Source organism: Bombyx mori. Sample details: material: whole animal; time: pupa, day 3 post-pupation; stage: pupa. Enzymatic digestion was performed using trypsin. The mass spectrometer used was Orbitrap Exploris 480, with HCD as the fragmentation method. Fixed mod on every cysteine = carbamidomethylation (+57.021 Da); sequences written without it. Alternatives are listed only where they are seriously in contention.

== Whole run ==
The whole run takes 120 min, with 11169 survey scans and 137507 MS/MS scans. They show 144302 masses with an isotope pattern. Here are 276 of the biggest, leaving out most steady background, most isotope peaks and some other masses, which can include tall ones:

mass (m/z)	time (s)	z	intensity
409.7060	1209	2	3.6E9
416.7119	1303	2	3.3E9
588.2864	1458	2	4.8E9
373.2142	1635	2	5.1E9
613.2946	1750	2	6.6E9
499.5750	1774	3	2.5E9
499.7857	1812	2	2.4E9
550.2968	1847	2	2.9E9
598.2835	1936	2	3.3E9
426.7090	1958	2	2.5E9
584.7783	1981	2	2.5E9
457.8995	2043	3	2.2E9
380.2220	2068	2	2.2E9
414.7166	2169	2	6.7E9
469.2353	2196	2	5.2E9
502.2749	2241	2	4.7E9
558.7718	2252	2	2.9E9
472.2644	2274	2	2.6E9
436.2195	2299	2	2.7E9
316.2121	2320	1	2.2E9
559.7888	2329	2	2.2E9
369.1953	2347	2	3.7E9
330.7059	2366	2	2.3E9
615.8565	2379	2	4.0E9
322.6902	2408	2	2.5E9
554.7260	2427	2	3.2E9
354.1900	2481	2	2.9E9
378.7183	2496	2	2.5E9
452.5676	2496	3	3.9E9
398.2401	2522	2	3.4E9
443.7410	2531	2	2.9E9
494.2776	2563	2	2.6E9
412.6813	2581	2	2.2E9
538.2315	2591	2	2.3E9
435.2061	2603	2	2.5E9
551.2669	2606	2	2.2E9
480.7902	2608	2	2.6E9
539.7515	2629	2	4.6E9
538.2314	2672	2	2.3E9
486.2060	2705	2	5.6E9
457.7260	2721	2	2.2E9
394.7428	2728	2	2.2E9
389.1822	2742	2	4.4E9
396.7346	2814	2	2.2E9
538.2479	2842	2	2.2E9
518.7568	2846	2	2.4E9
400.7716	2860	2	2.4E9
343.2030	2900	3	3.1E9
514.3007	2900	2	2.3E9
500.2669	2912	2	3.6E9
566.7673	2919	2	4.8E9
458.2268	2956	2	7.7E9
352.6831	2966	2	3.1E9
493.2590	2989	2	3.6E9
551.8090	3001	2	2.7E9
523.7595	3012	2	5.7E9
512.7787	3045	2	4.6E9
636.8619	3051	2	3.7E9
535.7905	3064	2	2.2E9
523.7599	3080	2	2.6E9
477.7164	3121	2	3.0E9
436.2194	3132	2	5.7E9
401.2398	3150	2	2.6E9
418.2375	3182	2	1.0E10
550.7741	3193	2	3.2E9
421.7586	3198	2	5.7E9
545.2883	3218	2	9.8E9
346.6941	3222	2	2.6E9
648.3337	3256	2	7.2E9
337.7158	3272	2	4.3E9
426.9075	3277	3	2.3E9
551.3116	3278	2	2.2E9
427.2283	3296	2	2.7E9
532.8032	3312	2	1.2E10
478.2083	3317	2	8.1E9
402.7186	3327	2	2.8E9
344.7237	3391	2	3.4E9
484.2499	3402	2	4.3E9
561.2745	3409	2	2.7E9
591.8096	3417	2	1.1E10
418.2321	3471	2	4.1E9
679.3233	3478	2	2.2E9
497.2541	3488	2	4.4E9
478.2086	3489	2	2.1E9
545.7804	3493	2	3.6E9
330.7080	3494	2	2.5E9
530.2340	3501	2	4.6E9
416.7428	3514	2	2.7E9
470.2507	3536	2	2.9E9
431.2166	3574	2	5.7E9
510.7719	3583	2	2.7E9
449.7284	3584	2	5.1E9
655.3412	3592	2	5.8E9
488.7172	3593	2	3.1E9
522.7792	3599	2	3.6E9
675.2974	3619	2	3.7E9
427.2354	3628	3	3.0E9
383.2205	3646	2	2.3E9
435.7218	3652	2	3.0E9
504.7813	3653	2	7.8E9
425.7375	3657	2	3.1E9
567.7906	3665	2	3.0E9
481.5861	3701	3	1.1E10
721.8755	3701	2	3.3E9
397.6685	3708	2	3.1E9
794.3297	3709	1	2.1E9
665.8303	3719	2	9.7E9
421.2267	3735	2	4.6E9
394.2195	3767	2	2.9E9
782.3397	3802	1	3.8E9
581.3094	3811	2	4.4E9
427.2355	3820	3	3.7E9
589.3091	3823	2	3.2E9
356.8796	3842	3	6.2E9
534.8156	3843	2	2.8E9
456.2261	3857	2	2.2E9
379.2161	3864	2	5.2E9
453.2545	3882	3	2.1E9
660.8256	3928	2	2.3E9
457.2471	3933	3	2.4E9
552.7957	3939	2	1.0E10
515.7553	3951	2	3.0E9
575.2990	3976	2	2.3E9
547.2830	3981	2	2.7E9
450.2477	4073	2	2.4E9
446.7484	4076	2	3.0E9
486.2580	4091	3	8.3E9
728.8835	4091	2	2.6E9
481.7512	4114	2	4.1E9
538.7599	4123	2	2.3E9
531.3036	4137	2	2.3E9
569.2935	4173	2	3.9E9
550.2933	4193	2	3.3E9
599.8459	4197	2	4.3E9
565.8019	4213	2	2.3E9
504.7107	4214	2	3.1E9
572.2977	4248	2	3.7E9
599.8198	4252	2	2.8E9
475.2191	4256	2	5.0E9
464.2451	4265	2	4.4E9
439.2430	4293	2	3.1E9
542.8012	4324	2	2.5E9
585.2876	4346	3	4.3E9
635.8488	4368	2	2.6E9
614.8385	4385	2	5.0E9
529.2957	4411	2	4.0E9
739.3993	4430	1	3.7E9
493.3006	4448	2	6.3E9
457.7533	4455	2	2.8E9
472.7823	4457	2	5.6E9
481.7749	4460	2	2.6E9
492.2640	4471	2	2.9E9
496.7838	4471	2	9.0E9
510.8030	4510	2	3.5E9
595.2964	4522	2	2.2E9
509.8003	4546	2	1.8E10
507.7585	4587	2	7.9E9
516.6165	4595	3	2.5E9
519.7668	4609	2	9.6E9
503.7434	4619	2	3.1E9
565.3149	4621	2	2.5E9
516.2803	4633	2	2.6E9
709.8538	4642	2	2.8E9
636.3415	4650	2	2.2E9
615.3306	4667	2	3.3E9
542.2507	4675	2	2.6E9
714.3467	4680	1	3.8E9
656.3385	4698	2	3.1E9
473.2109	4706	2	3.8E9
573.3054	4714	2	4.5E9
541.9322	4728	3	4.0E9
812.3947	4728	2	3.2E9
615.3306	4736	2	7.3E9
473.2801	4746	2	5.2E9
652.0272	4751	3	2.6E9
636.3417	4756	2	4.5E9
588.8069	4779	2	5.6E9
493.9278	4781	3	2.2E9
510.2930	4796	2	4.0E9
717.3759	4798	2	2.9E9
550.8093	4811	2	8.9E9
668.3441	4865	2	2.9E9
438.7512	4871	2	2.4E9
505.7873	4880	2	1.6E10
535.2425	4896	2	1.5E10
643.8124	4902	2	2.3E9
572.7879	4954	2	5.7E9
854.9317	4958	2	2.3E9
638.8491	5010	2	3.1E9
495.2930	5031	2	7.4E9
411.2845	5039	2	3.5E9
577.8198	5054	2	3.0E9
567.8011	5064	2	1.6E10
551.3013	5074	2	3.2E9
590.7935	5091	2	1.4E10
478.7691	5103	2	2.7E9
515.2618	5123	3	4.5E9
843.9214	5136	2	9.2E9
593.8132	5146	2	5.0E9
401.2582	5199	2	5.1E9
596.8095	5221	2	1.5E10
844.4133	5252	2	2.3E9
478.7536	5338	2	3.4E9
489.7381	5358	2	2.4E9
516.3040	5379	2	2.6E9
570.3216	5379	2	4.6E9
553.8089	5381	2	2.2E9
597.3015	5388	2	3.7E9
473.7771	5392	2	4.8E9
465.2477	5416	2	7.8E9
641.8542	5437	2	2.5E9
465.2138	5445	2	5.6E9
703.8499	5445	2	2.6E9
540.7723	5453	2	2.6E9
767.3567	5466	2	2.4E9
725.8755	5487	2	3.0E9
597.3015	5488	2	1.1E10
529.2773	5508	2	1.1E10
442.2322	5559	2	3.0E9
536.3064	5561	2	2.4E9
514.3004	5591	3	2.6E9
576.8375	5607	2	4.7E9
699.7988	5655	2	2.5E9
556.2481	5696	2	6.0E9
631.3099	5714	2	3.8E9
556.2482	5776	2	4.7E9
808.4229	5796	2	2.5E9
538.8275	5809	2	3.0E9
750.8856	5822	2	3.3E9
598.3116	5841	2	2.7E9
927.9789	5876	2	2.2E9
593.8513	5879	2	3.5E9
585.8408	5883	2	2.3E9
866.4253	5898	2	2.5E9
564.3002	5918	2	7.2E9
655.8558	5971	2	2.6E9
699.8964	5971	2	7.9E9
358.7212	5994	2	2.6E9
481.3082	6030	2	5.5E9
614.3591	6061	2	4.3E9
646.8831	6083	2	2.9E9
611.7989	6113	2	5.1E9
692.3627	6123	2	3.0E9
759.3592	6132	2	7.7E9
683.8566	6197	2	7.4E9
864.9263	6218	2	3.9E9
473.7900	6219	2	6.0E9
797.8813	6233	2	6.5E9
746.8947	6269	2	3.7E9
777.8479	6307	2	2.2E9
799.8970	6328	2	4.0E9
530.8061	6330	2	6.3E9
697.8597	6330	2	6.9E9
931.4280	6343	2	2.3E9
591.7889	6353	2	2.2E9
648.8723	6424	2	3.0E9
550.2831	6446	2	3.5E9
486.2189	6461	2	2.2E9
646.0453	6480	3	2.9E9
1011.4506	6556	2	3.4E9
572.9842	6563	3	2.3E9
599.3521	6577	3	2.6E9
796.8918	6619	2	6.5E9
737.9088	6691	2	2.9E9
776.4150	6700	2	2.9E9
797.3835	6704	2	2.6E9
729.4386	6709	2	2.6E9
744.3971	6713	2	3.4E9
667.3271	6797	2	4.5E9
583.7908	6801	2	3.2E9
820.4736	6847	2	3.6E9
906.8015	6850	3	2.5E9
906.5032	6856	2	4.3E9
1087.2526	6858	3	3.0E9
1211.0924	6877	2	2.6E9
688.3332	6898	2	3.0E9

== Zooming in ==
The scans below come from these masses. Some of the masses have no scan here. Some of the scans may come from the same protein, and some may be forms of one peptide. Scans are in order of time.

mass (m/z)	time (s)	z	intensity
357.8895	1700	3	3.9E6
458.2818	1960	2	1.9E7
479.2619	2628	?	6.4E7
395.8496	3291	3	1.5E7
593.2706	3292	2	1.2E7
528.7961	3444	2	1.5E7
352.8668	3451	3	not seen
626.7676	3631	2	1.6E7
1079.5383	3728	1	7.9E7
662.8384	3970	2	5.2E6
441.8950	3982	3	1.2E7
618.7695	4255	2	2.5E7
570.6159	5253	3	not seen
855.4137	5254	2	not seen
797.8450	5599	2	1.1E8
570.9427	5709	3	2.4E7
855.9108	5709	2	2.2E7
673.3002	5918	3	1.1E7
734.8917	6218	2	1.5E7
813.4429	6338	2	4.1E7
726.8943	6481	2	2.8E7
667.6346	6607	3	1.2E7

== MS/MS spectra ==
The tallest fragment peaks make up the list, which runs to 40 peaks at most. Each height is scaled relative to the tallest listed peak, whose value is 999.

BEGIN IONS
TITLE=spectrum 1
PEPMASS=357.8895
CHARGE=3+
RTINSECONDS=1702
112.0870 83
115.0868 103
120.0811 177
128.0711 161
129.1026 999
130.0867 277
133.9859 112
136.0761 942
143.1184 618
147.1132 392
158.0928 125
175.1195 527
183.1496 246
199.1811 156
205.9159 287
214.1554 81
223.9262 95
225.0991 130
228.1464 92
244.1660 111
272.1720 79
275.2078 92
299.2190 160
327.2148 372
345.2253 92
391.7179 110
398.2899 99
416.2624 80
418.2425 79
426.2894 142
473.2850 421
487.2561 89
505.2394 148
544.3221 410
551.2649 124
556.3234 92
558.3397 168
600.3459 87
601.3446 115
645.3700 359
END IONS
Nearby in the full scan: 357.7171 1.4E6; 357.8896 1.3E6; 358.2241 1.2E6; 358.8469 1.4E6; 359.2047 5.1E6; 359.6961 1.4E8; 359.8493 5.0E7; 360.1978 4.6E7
Peak identities: [(147.1132, "y1 +K"), (275.2078, "y2 +K"), (228.1464, "b2 +RA"), (327.2148, "b3 +V"), (129.1026, "y1-H2O"), (130.0867, "y1-NH3"), (299.2190, "a3"), (112.0870, "R-NH3 immonium")]
Plausible peptides:
#1 RAVVEELKK | leaning, 80%
Protein: Cytochrome b5-related protein (101740224, A0A8R2AGF3), if the peptide is right
Likely also present: LSSHSAAAGLR (3+, m/z 357.20): y1 175.1195, y3 345.2253, y4 416.2624, y6 558.3397, y7 645.3700

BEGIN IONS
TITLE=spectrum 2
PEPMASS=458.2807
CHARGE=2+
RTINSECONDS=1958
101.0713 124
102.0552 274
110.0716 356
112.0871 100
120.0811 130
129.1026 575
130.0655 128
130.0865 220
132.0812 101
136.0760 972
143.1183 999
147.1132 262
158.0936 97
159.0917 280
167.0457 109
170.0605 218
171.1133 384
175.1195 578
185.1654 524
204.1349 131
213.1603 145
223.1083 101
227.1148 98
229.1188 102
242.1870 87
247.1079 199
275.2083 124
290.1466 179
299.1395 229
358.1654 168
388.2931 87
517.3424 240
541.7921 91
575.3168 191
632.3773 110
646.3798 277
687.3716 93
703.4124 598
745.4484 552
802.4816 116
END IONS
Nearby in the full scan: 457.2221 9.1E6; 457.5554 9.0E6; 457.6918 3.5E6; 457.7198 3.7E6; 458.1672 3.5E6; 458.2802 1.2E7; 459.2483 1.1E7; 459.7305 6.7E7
Peak identities: [(147.1132, "y1 +K"), (275.2083, "y2 +K"), (388.2931, "y3 +L"), (646.3798, "y5 +EE"), (745.4484, "y6 +V"), (171.1133, "b2 +AV"), (129.1026, "y1-H2O"), (130.0865, "y1-NH3"), (143.1183, "a2"), (242.1870, "a3"), (102.0552, "E immonium")]
Plausible peptides:
#1 AVVEELKK | fairly confident, 95%
Protein: Cytochrome b5-related protein (101740224, A0A8R2AGF3)

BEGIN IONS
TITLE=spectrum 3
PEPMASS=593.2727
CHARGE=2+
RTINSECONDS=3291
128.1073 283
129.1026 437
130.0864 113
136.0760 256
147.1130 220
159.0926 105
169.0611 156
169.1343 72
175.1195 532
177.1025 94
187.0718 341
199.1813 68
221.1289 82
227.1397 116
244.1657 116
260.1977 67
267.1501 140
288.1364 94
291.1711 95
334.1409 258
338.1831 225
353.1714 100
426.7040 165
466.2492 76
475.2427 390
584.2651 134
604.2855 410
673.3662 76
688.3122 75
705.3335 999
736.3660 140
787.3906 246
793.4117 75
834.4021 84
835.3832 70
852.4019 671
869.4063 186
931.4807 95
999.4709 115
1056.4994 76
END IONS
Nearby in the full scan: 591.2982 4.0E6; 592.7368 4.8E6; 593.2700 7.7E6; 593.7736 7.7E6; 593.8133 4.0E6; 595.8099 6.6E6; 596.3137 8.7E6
Peak identities: [(175.1195, "y1 +R"), (338.1831, "y2 +Y"), (475.2427, "y3 +H"), (604.2855, "y4 +E"), (705.3335, "y5 +T"), (353.1714, "y5²⁺"), (852.4019, "y6 +F"), (426.7040, "y6²⁺"), (999.4709, "y7 +F"), (1056.4994, "y8 +G"), (187.0718, "b2 +EG"), (334.1409, "b3 +F"), (688.3122, "y5-NH3"), (835.3832, "y6-NH3"), (169.0611, "b2-H2O"), (584.2651, "parent-H2O²⁺"), (136.0760, "Y immonium")]
Plausible peptides:
#1 EGFFTEHYR | confident, 99%
Protein: Cytochrome b5-related protein (101740224, A0A8R2AGF3)

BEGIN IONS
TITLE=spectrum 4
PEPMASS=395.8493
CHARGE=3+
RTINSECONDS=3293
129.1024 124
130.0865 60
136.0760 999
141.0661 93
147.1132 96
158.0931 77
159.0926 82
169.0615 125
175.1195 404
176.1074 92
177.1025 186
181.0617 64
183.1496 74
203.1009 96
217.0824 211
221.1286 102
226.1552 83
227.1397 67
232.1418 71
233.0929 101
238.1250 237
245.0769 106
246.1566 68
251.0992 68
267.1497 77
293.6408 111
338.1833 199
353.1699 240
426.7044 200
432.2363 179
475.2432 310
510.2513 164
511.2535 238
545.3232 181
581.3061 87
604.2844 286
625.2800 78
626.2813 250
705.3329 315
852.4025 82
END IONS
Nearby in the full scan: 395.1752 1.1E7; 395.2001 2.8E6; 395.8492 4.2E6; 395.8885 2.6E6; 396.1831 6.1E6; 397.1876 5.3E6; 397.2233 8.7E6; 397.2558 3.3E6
The same neutral mass as scan 3, in a different charge state and at about the same time. Shared peaks include that scan's y1, y2, y3, y4, y5, y5²⁺, y6 and y6²⁺.
Peak identities: [(175.1195, "y1 +R"), (338.1833, "y2 +Y"), (475.2432, "y3 +H"), (238.1250, "y3²⁺"), (604.2844, "y4 +E"), (705.3329, "y5 +T"), (353.1699, "y5²⁺"), (852.4025, "y6 +F"), (426.7044, "y6²⁺"), (158.0931, "y1-NH3"), (293.6408, "y4-H2O²⁺"), (169.0615, "b2-H2O"), (136.0760, "Y immonium")]
Plausible peptides:
#1 EGFFTEHYR | confident, 99%
Protein: Cytochrome b5-related protein (101740224, A0A8R2AGF3)

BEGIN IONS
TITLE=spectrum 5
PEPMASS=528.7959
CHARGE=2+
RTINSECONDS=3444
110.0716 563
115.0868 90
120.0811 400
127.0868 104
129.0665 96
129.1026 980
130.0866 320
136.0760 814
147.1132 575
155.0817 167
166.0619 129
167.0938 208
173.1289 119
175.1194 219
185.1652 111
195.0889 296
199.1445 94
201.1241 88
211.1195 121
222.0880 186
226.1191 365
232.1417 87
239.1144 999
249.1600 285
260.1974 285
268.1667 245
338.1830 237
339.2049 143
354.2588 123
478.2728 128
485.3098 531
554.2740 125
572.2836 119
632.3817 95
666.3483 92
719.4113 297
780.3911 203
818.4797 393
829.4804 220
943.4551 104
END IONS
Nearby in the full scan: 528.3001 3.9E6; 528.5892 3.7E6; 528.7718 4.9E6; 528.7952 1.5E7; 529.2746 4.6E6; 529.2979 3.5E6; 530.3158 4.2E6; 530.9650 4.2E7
Peak identities: [(147.1132, "y1 +K"), (260.1974, "y2 +L"), (485.3098, "y4 +PQ"), (632.3817, "y5 +F"), (719.4113, "y6 +S"), (818.4797, "y7 +V"), (478.2728, "y8²⁺ +H"), (239.1144, "b2 +TH"), (338.1830, "b3 +V"), (572.2836, "b5 +SF"), (129.1026, "y1-H2O"), (130.0866, "y1-NH3"), (554.2740, "b5-H2O"), (211.1195, "a2"), (226.1191, "internal-PQ"), (339.2049, "internal-PQL"), (110.0716, "H immonium"), (120.0811, "F immonium")]
Plausible peptides:
#1 THVSFPQLK | confident, 99%
Protein: Cytochrome b5-related protein (101740224, A0A8R2AGF3)

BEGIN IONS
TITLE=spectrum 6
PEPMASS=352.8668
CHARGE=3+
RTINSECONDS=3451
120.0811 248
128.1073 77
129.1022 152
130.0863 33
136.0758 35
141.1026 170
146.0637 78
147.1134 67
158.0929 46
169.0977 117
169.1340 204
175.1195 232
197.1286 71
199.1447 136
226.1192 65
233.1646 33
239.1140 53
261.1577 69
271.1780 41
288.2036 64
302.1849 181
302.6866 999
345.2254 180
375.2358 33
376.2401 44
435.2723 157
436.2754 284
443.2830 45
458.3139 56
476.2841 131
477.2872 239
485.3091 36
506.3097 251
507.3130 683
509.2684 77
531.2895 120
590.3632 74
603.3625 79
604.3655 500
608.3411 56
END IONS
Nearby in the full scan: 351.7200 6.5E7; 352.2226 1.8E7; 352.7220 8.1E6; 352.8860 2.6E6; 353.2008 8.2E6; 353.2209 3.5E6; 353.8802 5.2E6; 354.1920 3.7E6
The same neutral mass as scan 5, in a different charge state and at about the same time. Shared peaks include scan 5's b2, y1 and y4.
Peak identities: [(147.1134, "y1 +K"), (485.3091, "y4 +PQL"), (239.1140, "b2 +TH"), (129.1022, "y1-H2O"), (130.0863, "y1-NH3"), (120.0811, "F immonium")]
Plausible peptides:
#1 THVSFPQLK | fairly confident, 90%
Protein: Cytochrome b5-related protein (101740224, A0A8R2AGF3)

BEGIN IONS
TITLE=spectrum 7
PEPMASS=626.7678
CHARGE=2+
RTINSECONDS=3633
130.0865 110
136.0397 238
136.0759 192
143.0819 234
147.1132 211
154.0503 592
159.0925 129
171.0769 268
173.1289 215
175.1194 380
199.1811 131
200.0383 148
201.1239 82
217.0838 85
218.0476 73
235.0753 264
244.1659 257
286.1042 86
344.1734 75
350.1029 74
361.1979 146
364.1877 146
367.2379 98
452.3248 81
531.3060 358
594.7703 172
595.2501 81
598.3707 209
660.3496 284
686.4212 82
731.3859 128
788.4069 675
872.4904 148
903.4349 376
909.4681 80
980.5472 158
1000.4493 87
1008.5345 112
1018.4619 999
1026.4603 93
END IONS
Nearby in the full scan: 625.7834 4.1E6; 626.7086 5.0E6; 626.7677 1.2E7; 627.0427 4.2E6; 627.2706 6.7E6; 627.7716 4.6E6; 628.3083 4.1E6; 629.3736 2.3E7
Peak identities: [(175.1194, "y1 +R"), (361.1979, "y2 +W"), (531.3060, "y4 +GL"), (660.3496, "y5 +E"), (731.3859, "y6 +A"), (788.4069, "y7 +G"), (903.4349, "y8 +D"), (1018.4619, "y9 +D"), (235.0753, "b2 +SM[Oxidation]"), (350.1029, "b3 +D"), (344.1734, "y2-NH3"), (1000.4493, "y9-H2O"), (171.0769, "b2-CH4SO"), (286.1042, "b3-CH4SO"), (594.7703, "parent-CH4SO²⁺"), (159.0925, "W immonium")]
Plausible peptides:
#1 SM[Oxidation]DDGAEGLWR | confident, 99%
Protein: Cytochrome b5-related protein (101740224, A0A8R2AGF3)

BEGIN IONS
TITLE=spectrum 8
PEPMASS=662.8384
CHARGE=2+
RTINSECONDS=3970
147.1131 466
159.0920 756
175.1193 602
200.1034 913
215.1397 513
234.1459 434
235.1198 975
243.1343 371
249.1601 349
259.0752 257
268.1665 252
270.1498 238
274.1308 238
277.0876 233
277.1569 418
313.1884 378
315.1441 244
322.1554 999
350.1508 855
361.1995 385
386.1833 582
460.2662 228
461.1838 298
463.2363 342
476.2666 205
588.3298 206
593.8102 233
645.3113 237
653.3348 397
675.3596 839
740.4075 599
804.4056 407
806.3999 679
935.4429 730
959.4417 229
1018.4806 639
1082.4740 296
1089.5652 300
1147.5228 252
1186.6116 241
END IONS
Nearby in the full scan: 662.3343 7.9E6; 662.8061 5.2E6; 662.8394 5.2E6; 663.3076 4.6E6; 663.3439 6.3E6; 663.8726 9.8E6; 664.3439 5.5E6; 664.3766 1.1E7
Peak identities: [(147.1131, "y1 +K"), (234.1459, "y2 +S"), (1089.5652, "y10"), (1186.6116, "y11 +P"), (593.8102, "y11²⁺"), (235.1198, "b2 +HP"), (274.1308, "b3-H2O"), (959.4417, "b9-H2O"), (653.3348, "parent-H2O²⁺"), (159.0920, "W immonium")]
Plausible peptides:
#1 HPGGAEWLELSK with an M+1 precursor | leaning, 80%
Protein: Cytochrome b5-related protein (101740224, A0A8R2AGF3), if the peptide is right

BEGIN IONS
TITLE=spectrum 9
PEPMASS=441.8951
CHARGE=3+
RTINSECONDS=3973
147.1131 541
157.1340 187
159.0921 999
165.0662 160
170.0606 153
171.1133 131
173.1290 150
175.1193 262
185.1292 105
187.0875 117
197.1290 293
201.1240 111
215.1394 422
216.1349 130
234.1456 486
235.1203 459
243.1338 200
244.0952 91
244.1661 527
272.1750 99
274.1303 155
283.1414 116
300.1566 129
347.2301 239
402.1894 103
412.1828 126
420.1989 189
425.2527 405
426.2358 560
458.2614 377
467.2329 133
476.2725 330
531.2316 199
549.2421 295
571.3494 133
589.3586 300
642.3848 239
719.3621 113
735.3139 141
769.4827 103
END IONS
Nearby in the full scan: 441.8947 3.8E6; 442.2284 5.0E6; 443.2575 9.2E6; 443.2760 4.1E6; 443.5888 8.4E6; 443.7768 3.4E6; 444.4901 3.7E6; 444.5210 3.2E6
Peak identities: [(147.1131, "y1 +K"), (234.1456, "y2 +S"), (347.2301, "y3 +L"), (476.2725, "y4 +E"), (589.3586, "y5 +L"), (235.1203, "b2 +HP"), (420.1989, "b5 +GGA"), (549.2421, "b6 +E"), (216.1349, "y2-H2O"), (458.2614, "y4-H2O"), (571.3494, "y5-H2O"), (274.1303, "b3-H2O"), (402.1894, "b5-H2O"), (531.2316, "b6-H2O"), (173.1290, "internal-LS-CO"), (201.1240, "internal-LS"), (215.1394, "internal-LE-CO"), (243.1338, "internal-LE"), (283.1414, "internal-PGGA"), (412.1828, "internal-PGGAE"), (159.0921, "W immonium")]
Plausible peptides:
#1 HPGGAEWLELSK | confident, 99%
Protein: Cytochrome b5-related protein (101740224, A0A8R2AGF3)

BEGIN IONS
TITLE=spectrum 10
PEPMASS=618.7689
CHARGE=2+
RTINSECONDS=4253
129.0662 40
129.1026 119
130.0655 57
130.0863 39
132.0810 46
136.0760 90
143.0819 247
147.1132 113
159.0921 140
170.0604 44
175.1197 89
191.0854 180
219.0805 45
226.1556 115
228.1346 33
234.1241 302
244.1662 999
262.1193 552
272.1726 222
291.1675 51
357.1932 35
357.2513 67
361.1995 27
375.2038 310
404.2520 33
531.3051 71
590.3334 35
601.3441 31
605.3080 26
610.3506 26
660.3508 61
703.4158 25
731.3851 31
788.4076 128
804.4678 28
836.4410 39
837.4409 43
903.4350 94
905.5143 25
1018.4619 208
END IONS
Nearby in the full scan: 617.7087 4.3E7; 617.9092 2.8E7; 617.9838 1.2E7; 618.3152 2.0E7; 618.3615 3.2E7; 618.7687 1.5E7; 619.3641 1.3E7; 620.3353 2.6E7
Against scan 7, the neutral mass is about 16.00 Da lighter. Shared peaks include scan 7's y1, y2, y4, y5, y6, y7, y8 and y9. Shifted by that mass: scan 7's b2 to 219.0805.
Peak identities: [(175.1197, "y1 +R"), (361.1995, "y2 +W"), (531.3051, "y4 +GL"), (660.3508, "y5 +E"), (731.3851, "y6 +A"), (788.4076, "y7 +G"), (903.4350, "y8 +D"), (1018.4619, "y9 +D"), (219.0805, "b2 +SM"), (357.1932, "y6-H2O²⁺"), (191.0854, "a2"), (159.0921, "W immonium")]
Plausible peptides:
#1 SMDDGAEGLWR | confident, 99%
Protein: Cytochrome b5-related protein (101740224, A0A8R2AGF3)

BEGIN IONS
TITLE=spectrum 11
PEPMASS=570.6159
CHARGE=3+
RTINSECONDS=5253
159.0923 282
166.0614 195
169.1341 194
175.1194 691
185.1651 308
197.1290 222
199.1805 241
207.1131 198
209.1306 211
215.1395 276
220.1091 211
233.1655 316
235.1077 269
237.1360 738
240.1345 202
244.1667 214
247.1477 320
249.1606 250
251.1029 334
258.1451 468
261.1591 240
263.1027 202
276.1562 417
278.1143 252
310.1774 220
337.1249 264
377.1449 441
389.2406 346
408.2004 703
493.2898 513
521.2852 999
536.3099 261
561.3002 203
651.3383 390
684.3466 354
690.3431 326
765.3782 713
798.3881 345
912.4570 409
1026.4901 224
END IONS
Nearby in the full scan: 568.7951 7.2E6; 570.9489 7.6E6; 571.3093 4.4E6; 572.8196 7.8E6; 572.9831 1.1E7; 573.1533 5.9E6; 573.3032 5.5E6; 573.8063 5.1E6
Peak identities: [(276.1562, "y2 +EK"), (389.2406, "y3 +L"), (536.3099, "y4 +F"), (651.3383, "y5 +D"), (765.3782, "y6 +N"), (912.4570, "y7 +F"), (1026.4901, "y8 +N"), (237.1360, "b2 +VH"), (408.2004, "b4 +NG"), (521.2852, "b5 +I"), (684.3466, "b6 +Y"), (798.3881, "b7 +N"), (258.1451, "y2-H2O"), (493.2898, "a5"), (233.1655, "internal-FL-CO"), (235.1077, "internal-DF-CO"), (261.1591, "internal-FL"), (263.1027, "internal-DF"), (278.1143, "internal-YN"), (377.1449, "internal-FND")]
Plausible peptides:
#1 VHNGIYNFNDFLEK | confident, 99%
Protein: Cytochrome b5-related protein (101740224, A0A8R2AGF3)

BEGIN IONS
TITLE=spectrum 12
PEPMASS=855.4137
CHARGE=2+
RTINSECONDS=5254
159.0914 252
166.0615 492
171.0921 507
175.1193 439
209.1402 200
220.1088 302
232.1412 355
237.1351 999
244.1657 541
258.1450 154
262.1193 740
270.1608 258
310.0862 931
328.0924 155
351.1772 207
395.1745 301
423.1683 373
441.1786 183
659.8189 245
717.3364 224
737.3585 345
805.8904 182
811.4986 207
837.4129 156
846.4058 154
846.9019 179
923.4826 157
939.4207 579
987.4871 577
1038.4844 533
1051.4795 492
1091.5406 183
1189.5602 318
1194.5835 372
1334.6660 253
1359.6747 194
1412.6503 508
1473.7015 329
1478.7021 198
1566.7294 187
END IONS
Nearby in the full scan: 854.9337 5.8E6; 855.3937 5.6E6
Peak identities: [(1189.5602, "y9"), (1359.6747, "y11 +GI"), (1473.7015, "y12 +N"), (737.3585, "y12²⁺"), (805.8904, "y13²⁺ +H"), (237.1351, "b2 +VH"), (351.1772, "b3 +N"), (258.1450, "y2-H2O"), (209.1402, "a2"), (846.4058, "parent-H2O²⁺"), (846.9019, "parent-NH3²⁺")]
Plausible peptides:
#1 VHNGIYNFNDFLEK | fairly confident, 90%
Protein: Cytochrome b5-related protein (101740224, A0A8R2AGF3)

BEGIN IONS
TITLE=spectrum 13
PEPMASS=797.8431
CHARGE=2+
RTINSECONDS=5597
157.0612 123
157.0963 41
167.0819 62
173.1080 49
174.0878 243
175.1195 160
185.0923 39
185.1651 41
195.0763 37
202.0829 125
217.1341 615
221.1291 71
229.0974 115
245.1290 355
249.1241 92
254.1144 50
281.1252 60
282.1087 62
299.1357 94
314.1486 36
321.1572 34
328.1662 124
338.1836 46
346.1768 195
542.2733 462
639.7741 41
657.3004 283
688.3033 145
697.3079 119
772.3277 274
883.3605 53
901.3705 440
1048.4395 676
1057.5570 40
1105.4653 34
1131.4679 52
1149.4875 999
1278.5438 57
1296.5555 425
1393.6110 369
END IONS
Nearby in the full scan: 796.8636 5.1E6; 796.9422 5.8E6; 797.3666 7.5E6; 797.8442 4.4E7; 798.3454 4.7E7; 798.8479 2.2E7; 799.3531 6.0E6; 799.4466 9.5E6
Peak identities: [(175.1195, "y1 +R"), (338.1836, "y2 +Y"), (542.2733, "y4 +GF"), (657.3004, "y5 +D"), (772.3277, "y6 +D"), (901.3705, "y7 +E"), (1048.4395, "y8 +F"), (1149.4875, "y9 +T"), (1296.5555, "y10 +F"), (1393.6110, "y11 +P"), (697.3079, "y11²⁺"), (202.0829, "b2 +NS"), (299.1357, "b3 +P"), (321.1572, "y2-NH3"), (883.3605, "y7-H2O"), (1131.4679, "y9-H2O"), (1278.5438, "y10-H2O"), (639.7741, "y10-H2O²⁺"), (688.3033, "y11-H2O²⁺"), (281.1252, "b3-H2O"), (282.1087, "b3-NH3"), (174.0878, "a2"), (157.0963, "internal-SP-CO"), (167.0819, "internal-SP-H2O"), (185.0923, "internal-SP"), (217.1341, "internal-PF-CO"), (221.1291, "internal-FT-CO"), (245.1290, "internal-PF"), (249.1241, "internal-FT"), (328.1662, "internal-PFT-H2O"), (346.1768, "internal-PFT")]
Plausible peptides:
#1 NSPFTFEDDGFYR | confident, 99%
Protein: Cytochrome b5-related protein (101740224, A0A8R2AGF3)

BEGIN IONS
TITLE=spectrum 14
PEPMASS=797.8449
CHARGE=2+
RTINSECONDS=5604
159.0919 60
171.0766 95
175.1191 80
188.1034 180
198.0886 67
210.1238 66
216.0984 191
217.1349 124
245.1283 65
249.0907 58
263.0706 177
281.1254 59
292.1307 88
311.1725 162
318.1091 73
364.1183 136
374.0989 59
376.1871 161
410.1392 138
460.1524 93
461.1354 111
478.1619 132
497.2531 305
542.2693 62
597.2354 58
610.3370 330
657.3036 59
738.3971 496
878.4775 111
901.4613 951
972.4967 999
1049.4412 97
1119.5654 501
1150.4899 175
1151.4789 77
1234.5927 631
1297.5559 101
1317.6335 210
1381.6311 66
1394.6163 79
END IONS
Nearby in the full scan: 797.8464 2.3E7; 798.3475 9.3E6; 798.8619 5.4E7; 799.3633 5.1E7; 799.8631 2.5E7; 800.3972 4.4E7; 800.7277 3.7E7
Same precursor as scan 13 and at about the same time. Recurring here: that scan's y1, y4 and y5.
Peak identities: [(175.1191, "y1 +R"), (542.2693, "y4 +GFY"), (657.3036, "y5 +D"), (281.1254, "b3-H2O")]
Plausible peptides:
#1 NSPFTFEDDGFYR | fairly confident, 90%
Protein: Cytochrome b5-related protein (101740224, A0A8R2AGF3)

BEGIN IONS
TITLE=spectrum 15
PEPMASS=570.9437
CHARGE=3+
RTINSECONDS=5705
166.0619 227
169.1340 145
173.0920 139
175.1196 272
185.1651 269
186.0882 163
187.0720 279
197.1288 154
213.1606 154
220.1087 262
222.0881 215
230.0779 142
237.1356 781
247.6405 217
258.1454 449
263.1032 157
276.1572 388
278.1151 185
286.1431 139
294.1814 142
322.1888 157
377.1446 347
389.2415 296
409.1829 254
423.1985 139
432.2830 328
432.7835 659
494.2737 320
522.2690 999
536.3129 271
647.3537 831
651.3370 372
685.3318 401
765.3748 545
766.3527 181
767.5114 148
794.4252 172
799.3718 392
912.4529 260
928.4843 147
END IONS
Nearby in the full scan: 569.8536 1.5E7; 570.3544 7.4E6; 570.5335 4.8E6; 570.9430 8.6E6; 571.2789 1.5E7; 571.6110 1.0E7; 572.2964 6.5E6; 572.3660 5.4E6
Compared with scan 11, this peptide measures about 0.98 Da heavier. Recurring here: scan 11's b2, y2, y3, y4, y5, y6 and y7. Moved by the same mass: that scan's b4 to 409.1829, b5 to 522.2690, b6 to 685.3318, b7 to 799.3718.
Peak identities: [(276.1572, "y2 +EK"), (389.2415, "y3 +L"), (536.3129, "y4 +F"), (651.3370, "y5 +D"), (765.3748, "y6 +N"), (912.4529, "y7 +F"), (237.1356, "b2 +VH"), (409.1829, "b4 +N[Deamidated]G"), (522.2690, "b5 +I"), (685.3318, "b6 +Y"), (799.3718, "b7 +N"), (258.1454, "y2-H2O"), (494.2737, "a5"), (230.0779, "internal-ND"), (263.1032, "internal-DF"), (278.1151, "internal-YN"), (286.1431, "internal-N[Deamidated]GI"), (377.1446, "internal-FND"), (423.1985, "internal-HN[Deamidated]GI")]
Plausible peptides:
#1 VHN[Deamidated]GIYNFNDFLEK | fairly confident, 95%
Protein: Cytochrome b5-related protein (101740224, A0A8R2AGF3)

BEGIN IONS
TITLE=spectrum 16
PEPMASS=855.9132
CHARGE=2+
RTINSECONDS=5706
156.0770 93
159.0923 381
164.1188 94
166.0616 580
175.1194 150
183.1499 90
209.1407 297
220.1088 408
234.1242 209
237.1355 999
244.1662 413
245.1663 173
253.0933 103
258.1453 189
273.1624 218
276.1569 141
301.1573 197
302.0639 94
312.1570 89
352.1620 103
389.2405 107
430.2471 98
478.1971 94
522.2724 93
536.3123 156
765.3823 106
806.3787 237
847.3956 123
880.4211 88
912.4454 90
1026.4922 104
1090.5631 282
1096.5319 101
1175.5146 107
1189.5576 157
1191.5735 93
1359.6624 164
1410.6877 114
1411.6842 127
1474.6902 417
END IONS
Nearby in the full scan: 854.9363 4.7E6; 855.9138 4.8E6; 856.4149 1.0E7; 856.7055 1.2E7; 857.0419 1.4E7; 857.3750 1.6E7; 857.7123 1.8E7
Same neutral mass as scan 15, at another charge and at about the same time. The peaks in common include that scan's b2, b5, y2, y3, y4, y6 and y7.
Peak identities: [(276.1569, "y2 +EK"), (389.2405, "y3 +L"), (536.3123, "y4 +F"), (765.3823, "y6 +ND"), (912.4454, "y7 +F"), (1026.4922, "y8 +N"), (1189.5576, "y9 +Y"), (1359.6624, "y11 +GI"), (1474.6902, "y12 +N[Deamidated]"), (806.3787, "y13²⁺ +H"), (237.1355, "b2 +VH"), (352.1620, "b3 +N[Deamidated]"), (522.2724, "b5 +GI"), (1175.5146, "b10"), (258.1453, "y2-H2O"), (209.1407, "a2"), (847.3956, "parent-NH3²⁺"), (253.0933, "internal-HN[Deamidated]")]
Plausible peptides:
#1 VHN[Deamidated]GIYNFNDFLEK | confident, 99%
Protein: Cytochrome b5-related protein (101740224, A0A8R2AGF3)

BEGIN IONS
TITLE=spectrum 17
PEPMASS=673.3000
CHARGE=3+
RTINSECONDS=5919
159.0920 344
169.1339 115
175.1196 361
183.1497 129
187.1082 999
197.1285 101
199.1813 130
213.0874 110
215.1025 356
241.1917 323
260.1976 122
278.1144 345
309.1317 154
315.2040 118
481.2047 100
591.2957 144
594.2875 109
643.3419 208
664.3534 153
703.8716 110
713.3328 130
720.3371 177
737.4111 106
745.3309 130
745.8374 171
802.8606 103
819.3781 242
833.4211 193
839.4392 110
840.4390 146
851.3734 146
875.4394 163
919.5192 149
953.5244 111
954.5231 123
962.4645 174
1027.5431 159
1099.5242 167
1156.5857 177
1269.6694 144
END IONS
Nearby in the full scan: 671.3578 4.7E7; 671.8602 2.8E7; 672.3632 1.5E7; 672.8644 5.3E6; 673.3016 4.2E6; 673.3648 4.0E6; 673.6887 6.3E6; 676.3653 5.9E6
Peak identities: [(175.1196, "y1 +R"), (591.2957, "y5"), (720.3371, "y6 +E"), (833.4211, "y7 +L"), (962.4645, "y8 +E"), (1099.5242, "y9 +H"), (745.3309, "y12²⁺ +WGM[Oxidation]"), (851.3734, "y14²⁺ +PD"), (215.1025, "b2 +DV"), (713.3328, "y12-CH4SO²⁺"), (819.3781, "y14-CH4SO²⁺"), (187.1082, "a2"), (213.0874, "internal-PD"), (159.0920, "W immonium"), (745.8374, "y12²⁺ iso1")]
Plausible peptides:
#1 DVTPDWGM[Oxidation]HELEAVMDR with an M+1 precursor | leaning, 75%
#2 DVTPDW[Oxidation]GMHELEAVMDR with an M+1 precursor | doubtful, 25%
Protein: Cytochrome b5-related protein (101740224, A0A8R2AGF3)

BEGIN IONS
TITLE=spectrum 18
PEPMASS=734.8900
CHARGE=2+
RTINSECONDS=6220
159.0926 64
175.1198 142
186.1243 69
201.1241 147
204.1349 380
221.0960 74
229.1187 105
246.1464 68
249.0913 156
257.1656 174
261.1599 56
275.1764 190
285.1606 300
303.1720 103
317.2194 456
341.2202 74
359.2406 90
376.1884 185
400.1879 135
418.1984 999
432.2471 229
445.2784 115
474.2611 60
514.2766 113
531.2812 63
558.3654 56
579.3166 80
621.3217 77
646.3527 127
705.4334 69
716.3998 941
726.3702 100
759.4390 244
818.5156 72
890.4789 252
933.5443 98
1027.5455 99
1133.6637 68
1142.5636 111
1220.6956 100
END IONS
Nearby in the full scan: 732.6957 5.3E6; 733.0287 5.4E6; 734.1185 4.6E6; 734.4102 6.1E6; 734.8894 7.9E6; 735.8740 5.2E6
Peak identities: [(445.2784, "y4"), (558.3654, "y5 +I"), (705.4334, "y6 +F"), (818.5156, "y7 +L"), (933.5443, "y8 +D"), (1133.6637, "y10 +SL"), (1220.6956, "y11 +S"), (249.0913, "b2 +M[Oxidation]T"), (221.0960, "a2")]
Plausible peptides:
#1 M[Oxidation]TSSLDLFIGQIK | fairly confident, 90%
Protein: Cytochrome b5-related protein (101740224, A0A8R2AGF3)

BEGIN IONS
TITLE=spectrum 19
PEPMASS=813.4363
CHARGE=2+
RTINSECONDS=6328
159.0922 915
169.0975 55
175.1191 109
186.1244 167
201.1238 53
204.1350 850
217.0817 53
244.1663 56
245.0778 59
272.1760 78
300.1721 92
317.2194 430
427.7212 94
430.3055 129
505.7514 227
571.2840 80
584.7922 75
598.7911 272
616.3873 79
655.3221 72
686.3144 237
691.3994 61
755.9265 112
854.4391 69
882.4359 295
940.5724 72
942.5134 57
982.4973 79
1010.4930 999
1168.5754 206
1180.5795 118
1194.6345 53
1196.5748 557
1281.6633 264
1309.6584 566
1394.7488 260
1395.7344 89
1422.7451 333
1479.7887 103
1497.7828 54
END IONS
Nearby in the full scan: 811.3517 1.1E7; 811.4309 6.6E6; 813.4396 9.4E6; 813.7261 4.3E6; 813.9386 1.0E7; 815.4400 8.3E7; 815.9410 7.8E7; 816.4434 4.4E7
Peak identities: [(204.1350, "y2 +GK"), (317.2194, "y3 +I"), (430.3055, "y4 +L"), (616.3873, "y5 +W"), (940.5724, "y8 +PVQ"), (691.3994, "y12²⁺"), (755.9265, "y13²⁺ +E"), (245.0778, "b2 +DE"), (571.2840, "b5 +GLR"), (686.3144, "b6 +D"), (882.4359, "b8 +PV"), (1010.4930, "b9 +Q"), (505.7514, "b9²⁺"), (1196.5748, "b10 +W"), (598.7911, "b10²⁺"), (1309.6584, "b11 +L"), (1422.7451, "b12 +I"), (186.1244, "y2-H2O"), (217.0817, "a2"), (854.4391, "a8"), (982.4973, "a9"), (1168.5754, "a10"), (1281.6633, "a11"), (1394.7488, "a12"), (272.1760, "internal-WL-CO"), (300.1721, "internal-WL"), (159.0922, "W immonium")]
Plausible peptides:
#1 DEGLRDPVQWLIGK | confident, 99%
Protein: Cytochrome b5-related protein (101740224, A0A8R2AGF3)

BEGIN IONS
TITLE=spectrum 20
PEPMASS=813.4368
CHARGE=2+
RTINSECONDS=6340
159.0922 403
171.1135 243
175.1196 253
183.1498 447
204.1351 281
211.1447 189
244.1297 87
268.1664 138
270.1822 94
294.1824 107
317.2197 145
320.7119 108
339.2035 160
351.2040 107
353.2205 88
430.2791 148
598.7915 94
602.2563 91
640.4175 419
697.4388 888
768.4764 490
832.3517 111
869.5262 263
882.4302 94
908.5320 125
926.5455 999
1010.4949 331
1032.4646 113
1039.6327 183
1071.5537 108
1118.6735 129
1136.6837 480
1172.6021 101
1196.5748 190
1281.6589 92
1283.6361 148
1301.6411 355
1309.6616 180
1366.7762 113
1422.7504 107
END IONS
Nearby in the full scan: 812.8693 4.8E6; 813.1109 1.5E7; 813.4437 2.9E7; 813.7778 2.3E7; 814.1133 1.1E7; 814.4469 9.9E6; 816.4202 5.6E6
The same precursor as scan 19 and at about the same time. Recurring here: that scan's b8, b9, b10, b10²⁺, b11, b12, y2 and y3.
Peak identities: [(204.1351, "y2 +GK"), (317.2197, "y3 +I"), (882.4302, "b8"), (1010.4949, "b9 +Q"), (1196.5748, "b10 +W"), (598.7915, "b10²⁺"), (1309.6616, "b11 +L"), (1422.7504, "b12 +I"), (1281.6589, "a11"), (159.0922, "W immonium")]
Plausible peptides:
#1 DEGLRDPVQWLIGK | fairly confident, 90%
Protein: Cytochrome b5-related protein (101740224, A0A8R2AGF3)

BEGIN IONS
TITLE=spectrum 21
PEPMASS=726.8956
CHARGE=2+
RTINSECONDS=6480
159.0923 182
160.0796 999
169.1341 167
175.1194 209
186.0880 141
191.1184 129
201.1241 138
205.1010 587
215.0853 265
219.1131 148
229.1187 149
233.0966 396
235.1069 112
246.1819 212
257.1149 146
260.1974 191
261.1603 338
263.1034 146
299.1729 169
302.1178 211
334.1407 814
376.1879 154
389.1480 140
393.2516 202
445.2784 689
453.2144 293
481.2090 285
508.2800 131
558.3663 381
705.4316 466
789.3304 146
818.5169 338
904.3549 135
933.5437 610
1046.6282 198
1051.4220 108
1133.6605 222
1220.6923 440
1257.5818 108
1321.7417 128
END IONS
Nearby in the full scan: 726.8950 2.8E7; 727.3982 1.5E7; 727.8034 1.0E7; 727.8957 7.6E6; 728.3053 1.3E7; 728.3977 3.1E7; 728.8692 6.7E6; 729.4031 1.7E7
Compared with scan 18, this peptide measures about 15.99 Da lighter. Recurring here: scan 18's y4, y5, y6, y7, y8, y10 and y11. Moved by the same mass: scan 18's b2 to 233.0966.
Peak identities: [(260.1974, "y2 +IK"), (445.2784, "y4 +GQ"), (558.3663, "y5 +I"), (705.4316, "y6 +F"), (818.5169, "y7 +L"), (933.5437, "y8 +D"), (1046.6282, "y9 +L"), (1133.6605, "y10 +S"), (1220.6923, "y11 +S"), (1321.7417, "y12 +T"), (233.0966, "b2 +MT"), (215.0853, "b2-H2O"), (302.1178, "b3-H2O"), (389.1480, "b4-H2O"), (205.1010, "a2"), (186.0880, "internal-GQ"), (201.1241, "internal-SL"), (229.1187, "internal-LD"), (261.1603, "internal-LF"), (299.1729, "internal-IGQ"), (376.1879, "internal-DLF")]
Plausible peptides:
#1 MTSSLDLFIGQIK | confident, 99%
Protein: Cytochrome b5-related protein (101740224, A0A8R2AGF3)

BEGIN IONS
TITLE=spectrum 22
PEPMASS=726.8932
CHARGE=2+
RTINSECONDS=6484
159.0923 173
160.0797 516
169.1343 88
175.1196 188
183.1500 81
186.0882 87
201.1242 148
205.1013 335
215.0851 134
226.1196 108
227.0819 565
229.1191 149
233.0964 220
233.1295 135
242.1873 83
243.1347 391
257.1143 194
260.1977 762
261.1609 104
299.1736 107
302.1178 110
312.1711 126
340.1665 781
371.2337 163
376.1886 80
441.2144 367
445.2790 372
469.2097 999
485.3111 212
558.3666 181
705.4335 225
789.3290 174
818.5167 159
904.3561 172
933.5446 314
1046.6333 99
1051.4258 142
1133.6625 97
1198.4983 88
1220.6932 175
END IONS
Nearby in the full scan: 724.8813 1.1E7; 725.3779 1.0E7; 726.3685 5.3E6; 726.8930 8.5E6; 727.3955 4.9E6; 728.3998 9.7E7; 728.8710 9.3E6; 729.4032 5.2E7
The same precursor as scan 21 and at about the same time. Recurring here: scan 21's y4, y5, y6, y7, y8, y9, y10 and y11.
Peak identities: [(260.1977, "y2 +IK"), (445.2790, "y4 +GQ"), (558.3666, "y5 +I"), (705.4335, "y6 +F"), (818.5167, "y7 +L"), (933.5446, "y8 +D"), (1046.6333, "y9 +L"), (1133.6625, "y10 +S"), (1220.6932, "y11 +S"), (233.0964, "b2 +MT"), (242.1873, "y2-H2O"), (371.2337, "y3-NH3"), (215.0851, "b2-H2O"), (302.1178, "b3-H2O"), (205.1013, "a2"), (299.1736, "internal-IGQ"), (376.1886, "internal-DLF")]
Plausible peptides:
#1 MTSSLDLFIGQIK | confident, 99%
Protein: Cytochrome b5-related protein (101740224, A0A8R2AGF3)

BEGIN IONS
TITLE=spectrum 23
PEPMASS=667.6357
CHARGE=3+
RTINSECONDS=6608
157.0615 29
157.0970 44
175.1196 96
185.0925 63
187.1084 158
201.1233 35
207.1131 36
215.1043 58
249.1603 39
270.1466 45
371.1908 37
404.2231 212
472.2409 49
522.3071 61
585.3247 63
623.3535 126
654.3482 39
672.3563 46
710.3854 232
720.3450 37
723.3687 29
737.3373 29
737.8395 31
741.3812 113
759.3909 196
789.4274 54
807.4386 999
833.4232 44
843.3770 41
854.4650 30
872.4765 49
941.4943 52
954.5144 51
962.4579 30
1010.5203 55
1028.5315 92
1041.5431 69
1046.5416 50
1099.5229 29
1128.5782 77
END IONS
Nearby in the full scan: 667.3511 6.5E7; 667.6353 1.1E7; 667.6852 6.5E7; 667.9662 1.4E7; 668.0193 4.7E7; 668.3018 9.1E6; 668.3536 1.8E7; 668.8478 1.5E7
Peak identities: [(175.1196, "y1 +R"), (833.4232, "y7"), (962.4579, "y8 +E"), (1099.5229, "y9 +H"), (737.3373, "y12²⁺ +WGM"), (843.3770, "y14²⁺ +PD"), (215.1043, "b2 +DV"), (187.1084, "a2"), (737.8395, "y12²⁺ iso1")]
Plausible peptides:
#1 DVTPDWGMHELEAVMDR | fairly confident, 90%
Protein: Cytochrome b5-related protein (101740224, A0A8R2AGF3)
Likely also present: KDDLLSSISSFPSTSLFR (3+, m/z 667.35): b4 472.2409, y4 522.3071, b5 585.3247, y5 623.3535, b6 672.3563, y6 710.3854, b7 759.3909, y7 807.4386, b8 872.4765, y8 954.5144, y9 1041.5431, b10 1046.5416, y10 1128.5782

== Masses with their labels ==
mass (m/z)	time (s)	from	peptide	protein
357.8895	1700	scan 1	RAVVEELKK (uncertain)	Cytochrome b5-related protein (A0A8R2AGF3), if the peptide is right
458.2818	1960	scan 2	AVVEELKK	Cytochrome b5-related protein (A0A8R2AGF3)
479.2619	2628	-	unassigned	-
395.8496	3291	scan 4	EGFFTEHYR	Cytochrome b5-related protein (A0A8R2AGF3)
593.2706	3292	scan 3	EGFFTEHYR	Cytochrome b5-related protein (A0A8R2AGF3)
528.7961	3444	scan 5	THVSFPQLK	Cytochrome b5-related protein (A0A8R2AGF3)
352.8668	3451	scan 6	THVSFPQLK	Cytochrome b5-related protein (A0A8R2AGF3)
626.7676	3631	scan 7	SM[Oxidation]DDGAEGLWR	Cytochrome b5-related protein (A0A8R2AGF3)
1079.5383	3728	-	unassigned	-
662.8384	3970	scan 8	HPGGAEWLELSK with an M+1 precursor (uncertain)	Cytochrome b5-related protein (A0A8R2AGF3), if the peptide is right
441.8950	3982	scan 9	HPGGAEWLELSK	Cytochrome b5-related protein (A0A8R2AGF3)
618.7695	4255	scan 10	SMDDGAEGLWR	Cytochrome b5-related protein (A0A8R2AGF3)
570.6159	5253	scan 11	VHNGIYNFNDFLEK	Cytochrome b5-related protein (A0A8R2AGF3)
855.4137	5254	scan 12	VHNGIYNFNDFLEK	Cytochrome b5-related protein (A0A8R2AGF3)
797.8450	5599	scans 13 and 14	NSPFTFEDDGFYR	Cytochrome b5-related protein (A0A8R2AGF3)
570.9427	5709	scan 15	VHN[Deamidated]GIYNFNDFLEK	Cytochrome b5-related protein (A0A8R2AGF3)
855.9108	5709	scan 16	VHN[Deamidated]GIYNFNDFLEK	Cytochrome b5-related protein (A0A8R2AGF3)
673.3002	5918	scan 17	DVTPDWGM[Oxidation]HELEAVMDR with an M+1 precursor (site uncertain)	Cytochrome b5-related protein (A0A8R2AGF3)
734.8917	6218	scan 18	M[Oxidation]TSSLDLFIGQIK	Cytochrome b5-related protein (A0A8R2AGF3)
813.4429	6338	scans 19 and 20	DEGLRDPVQWLIGK	Cytochrome b5-related protein (A0A8R2AGF3)
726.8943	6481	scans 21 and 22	MTSSLDLFIGQIK	Cytochrome b5-related protein (A0A8R2AGF3)
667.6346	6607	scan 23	DVTPDWGMHELEAVMDR	Cytochrome b5-related protein (A0A8R2AGF3)

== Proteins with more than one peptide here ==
- Scans 2, 3, 4, 5, 6, 7, 9, 10, 11, 12, 13, 14, 15, 16, 17, 18, 19, 20, 21, 22 and 23: 10 peptides of Cytochrome b5-related protein (101740224, A0A8R2AGF3). These scans cover residues 21-29, 35-85, 119-131, 136-143, 290-298, 360-376 and 427-439 of its 452 residues. Scans 1 and 8 may belong here too.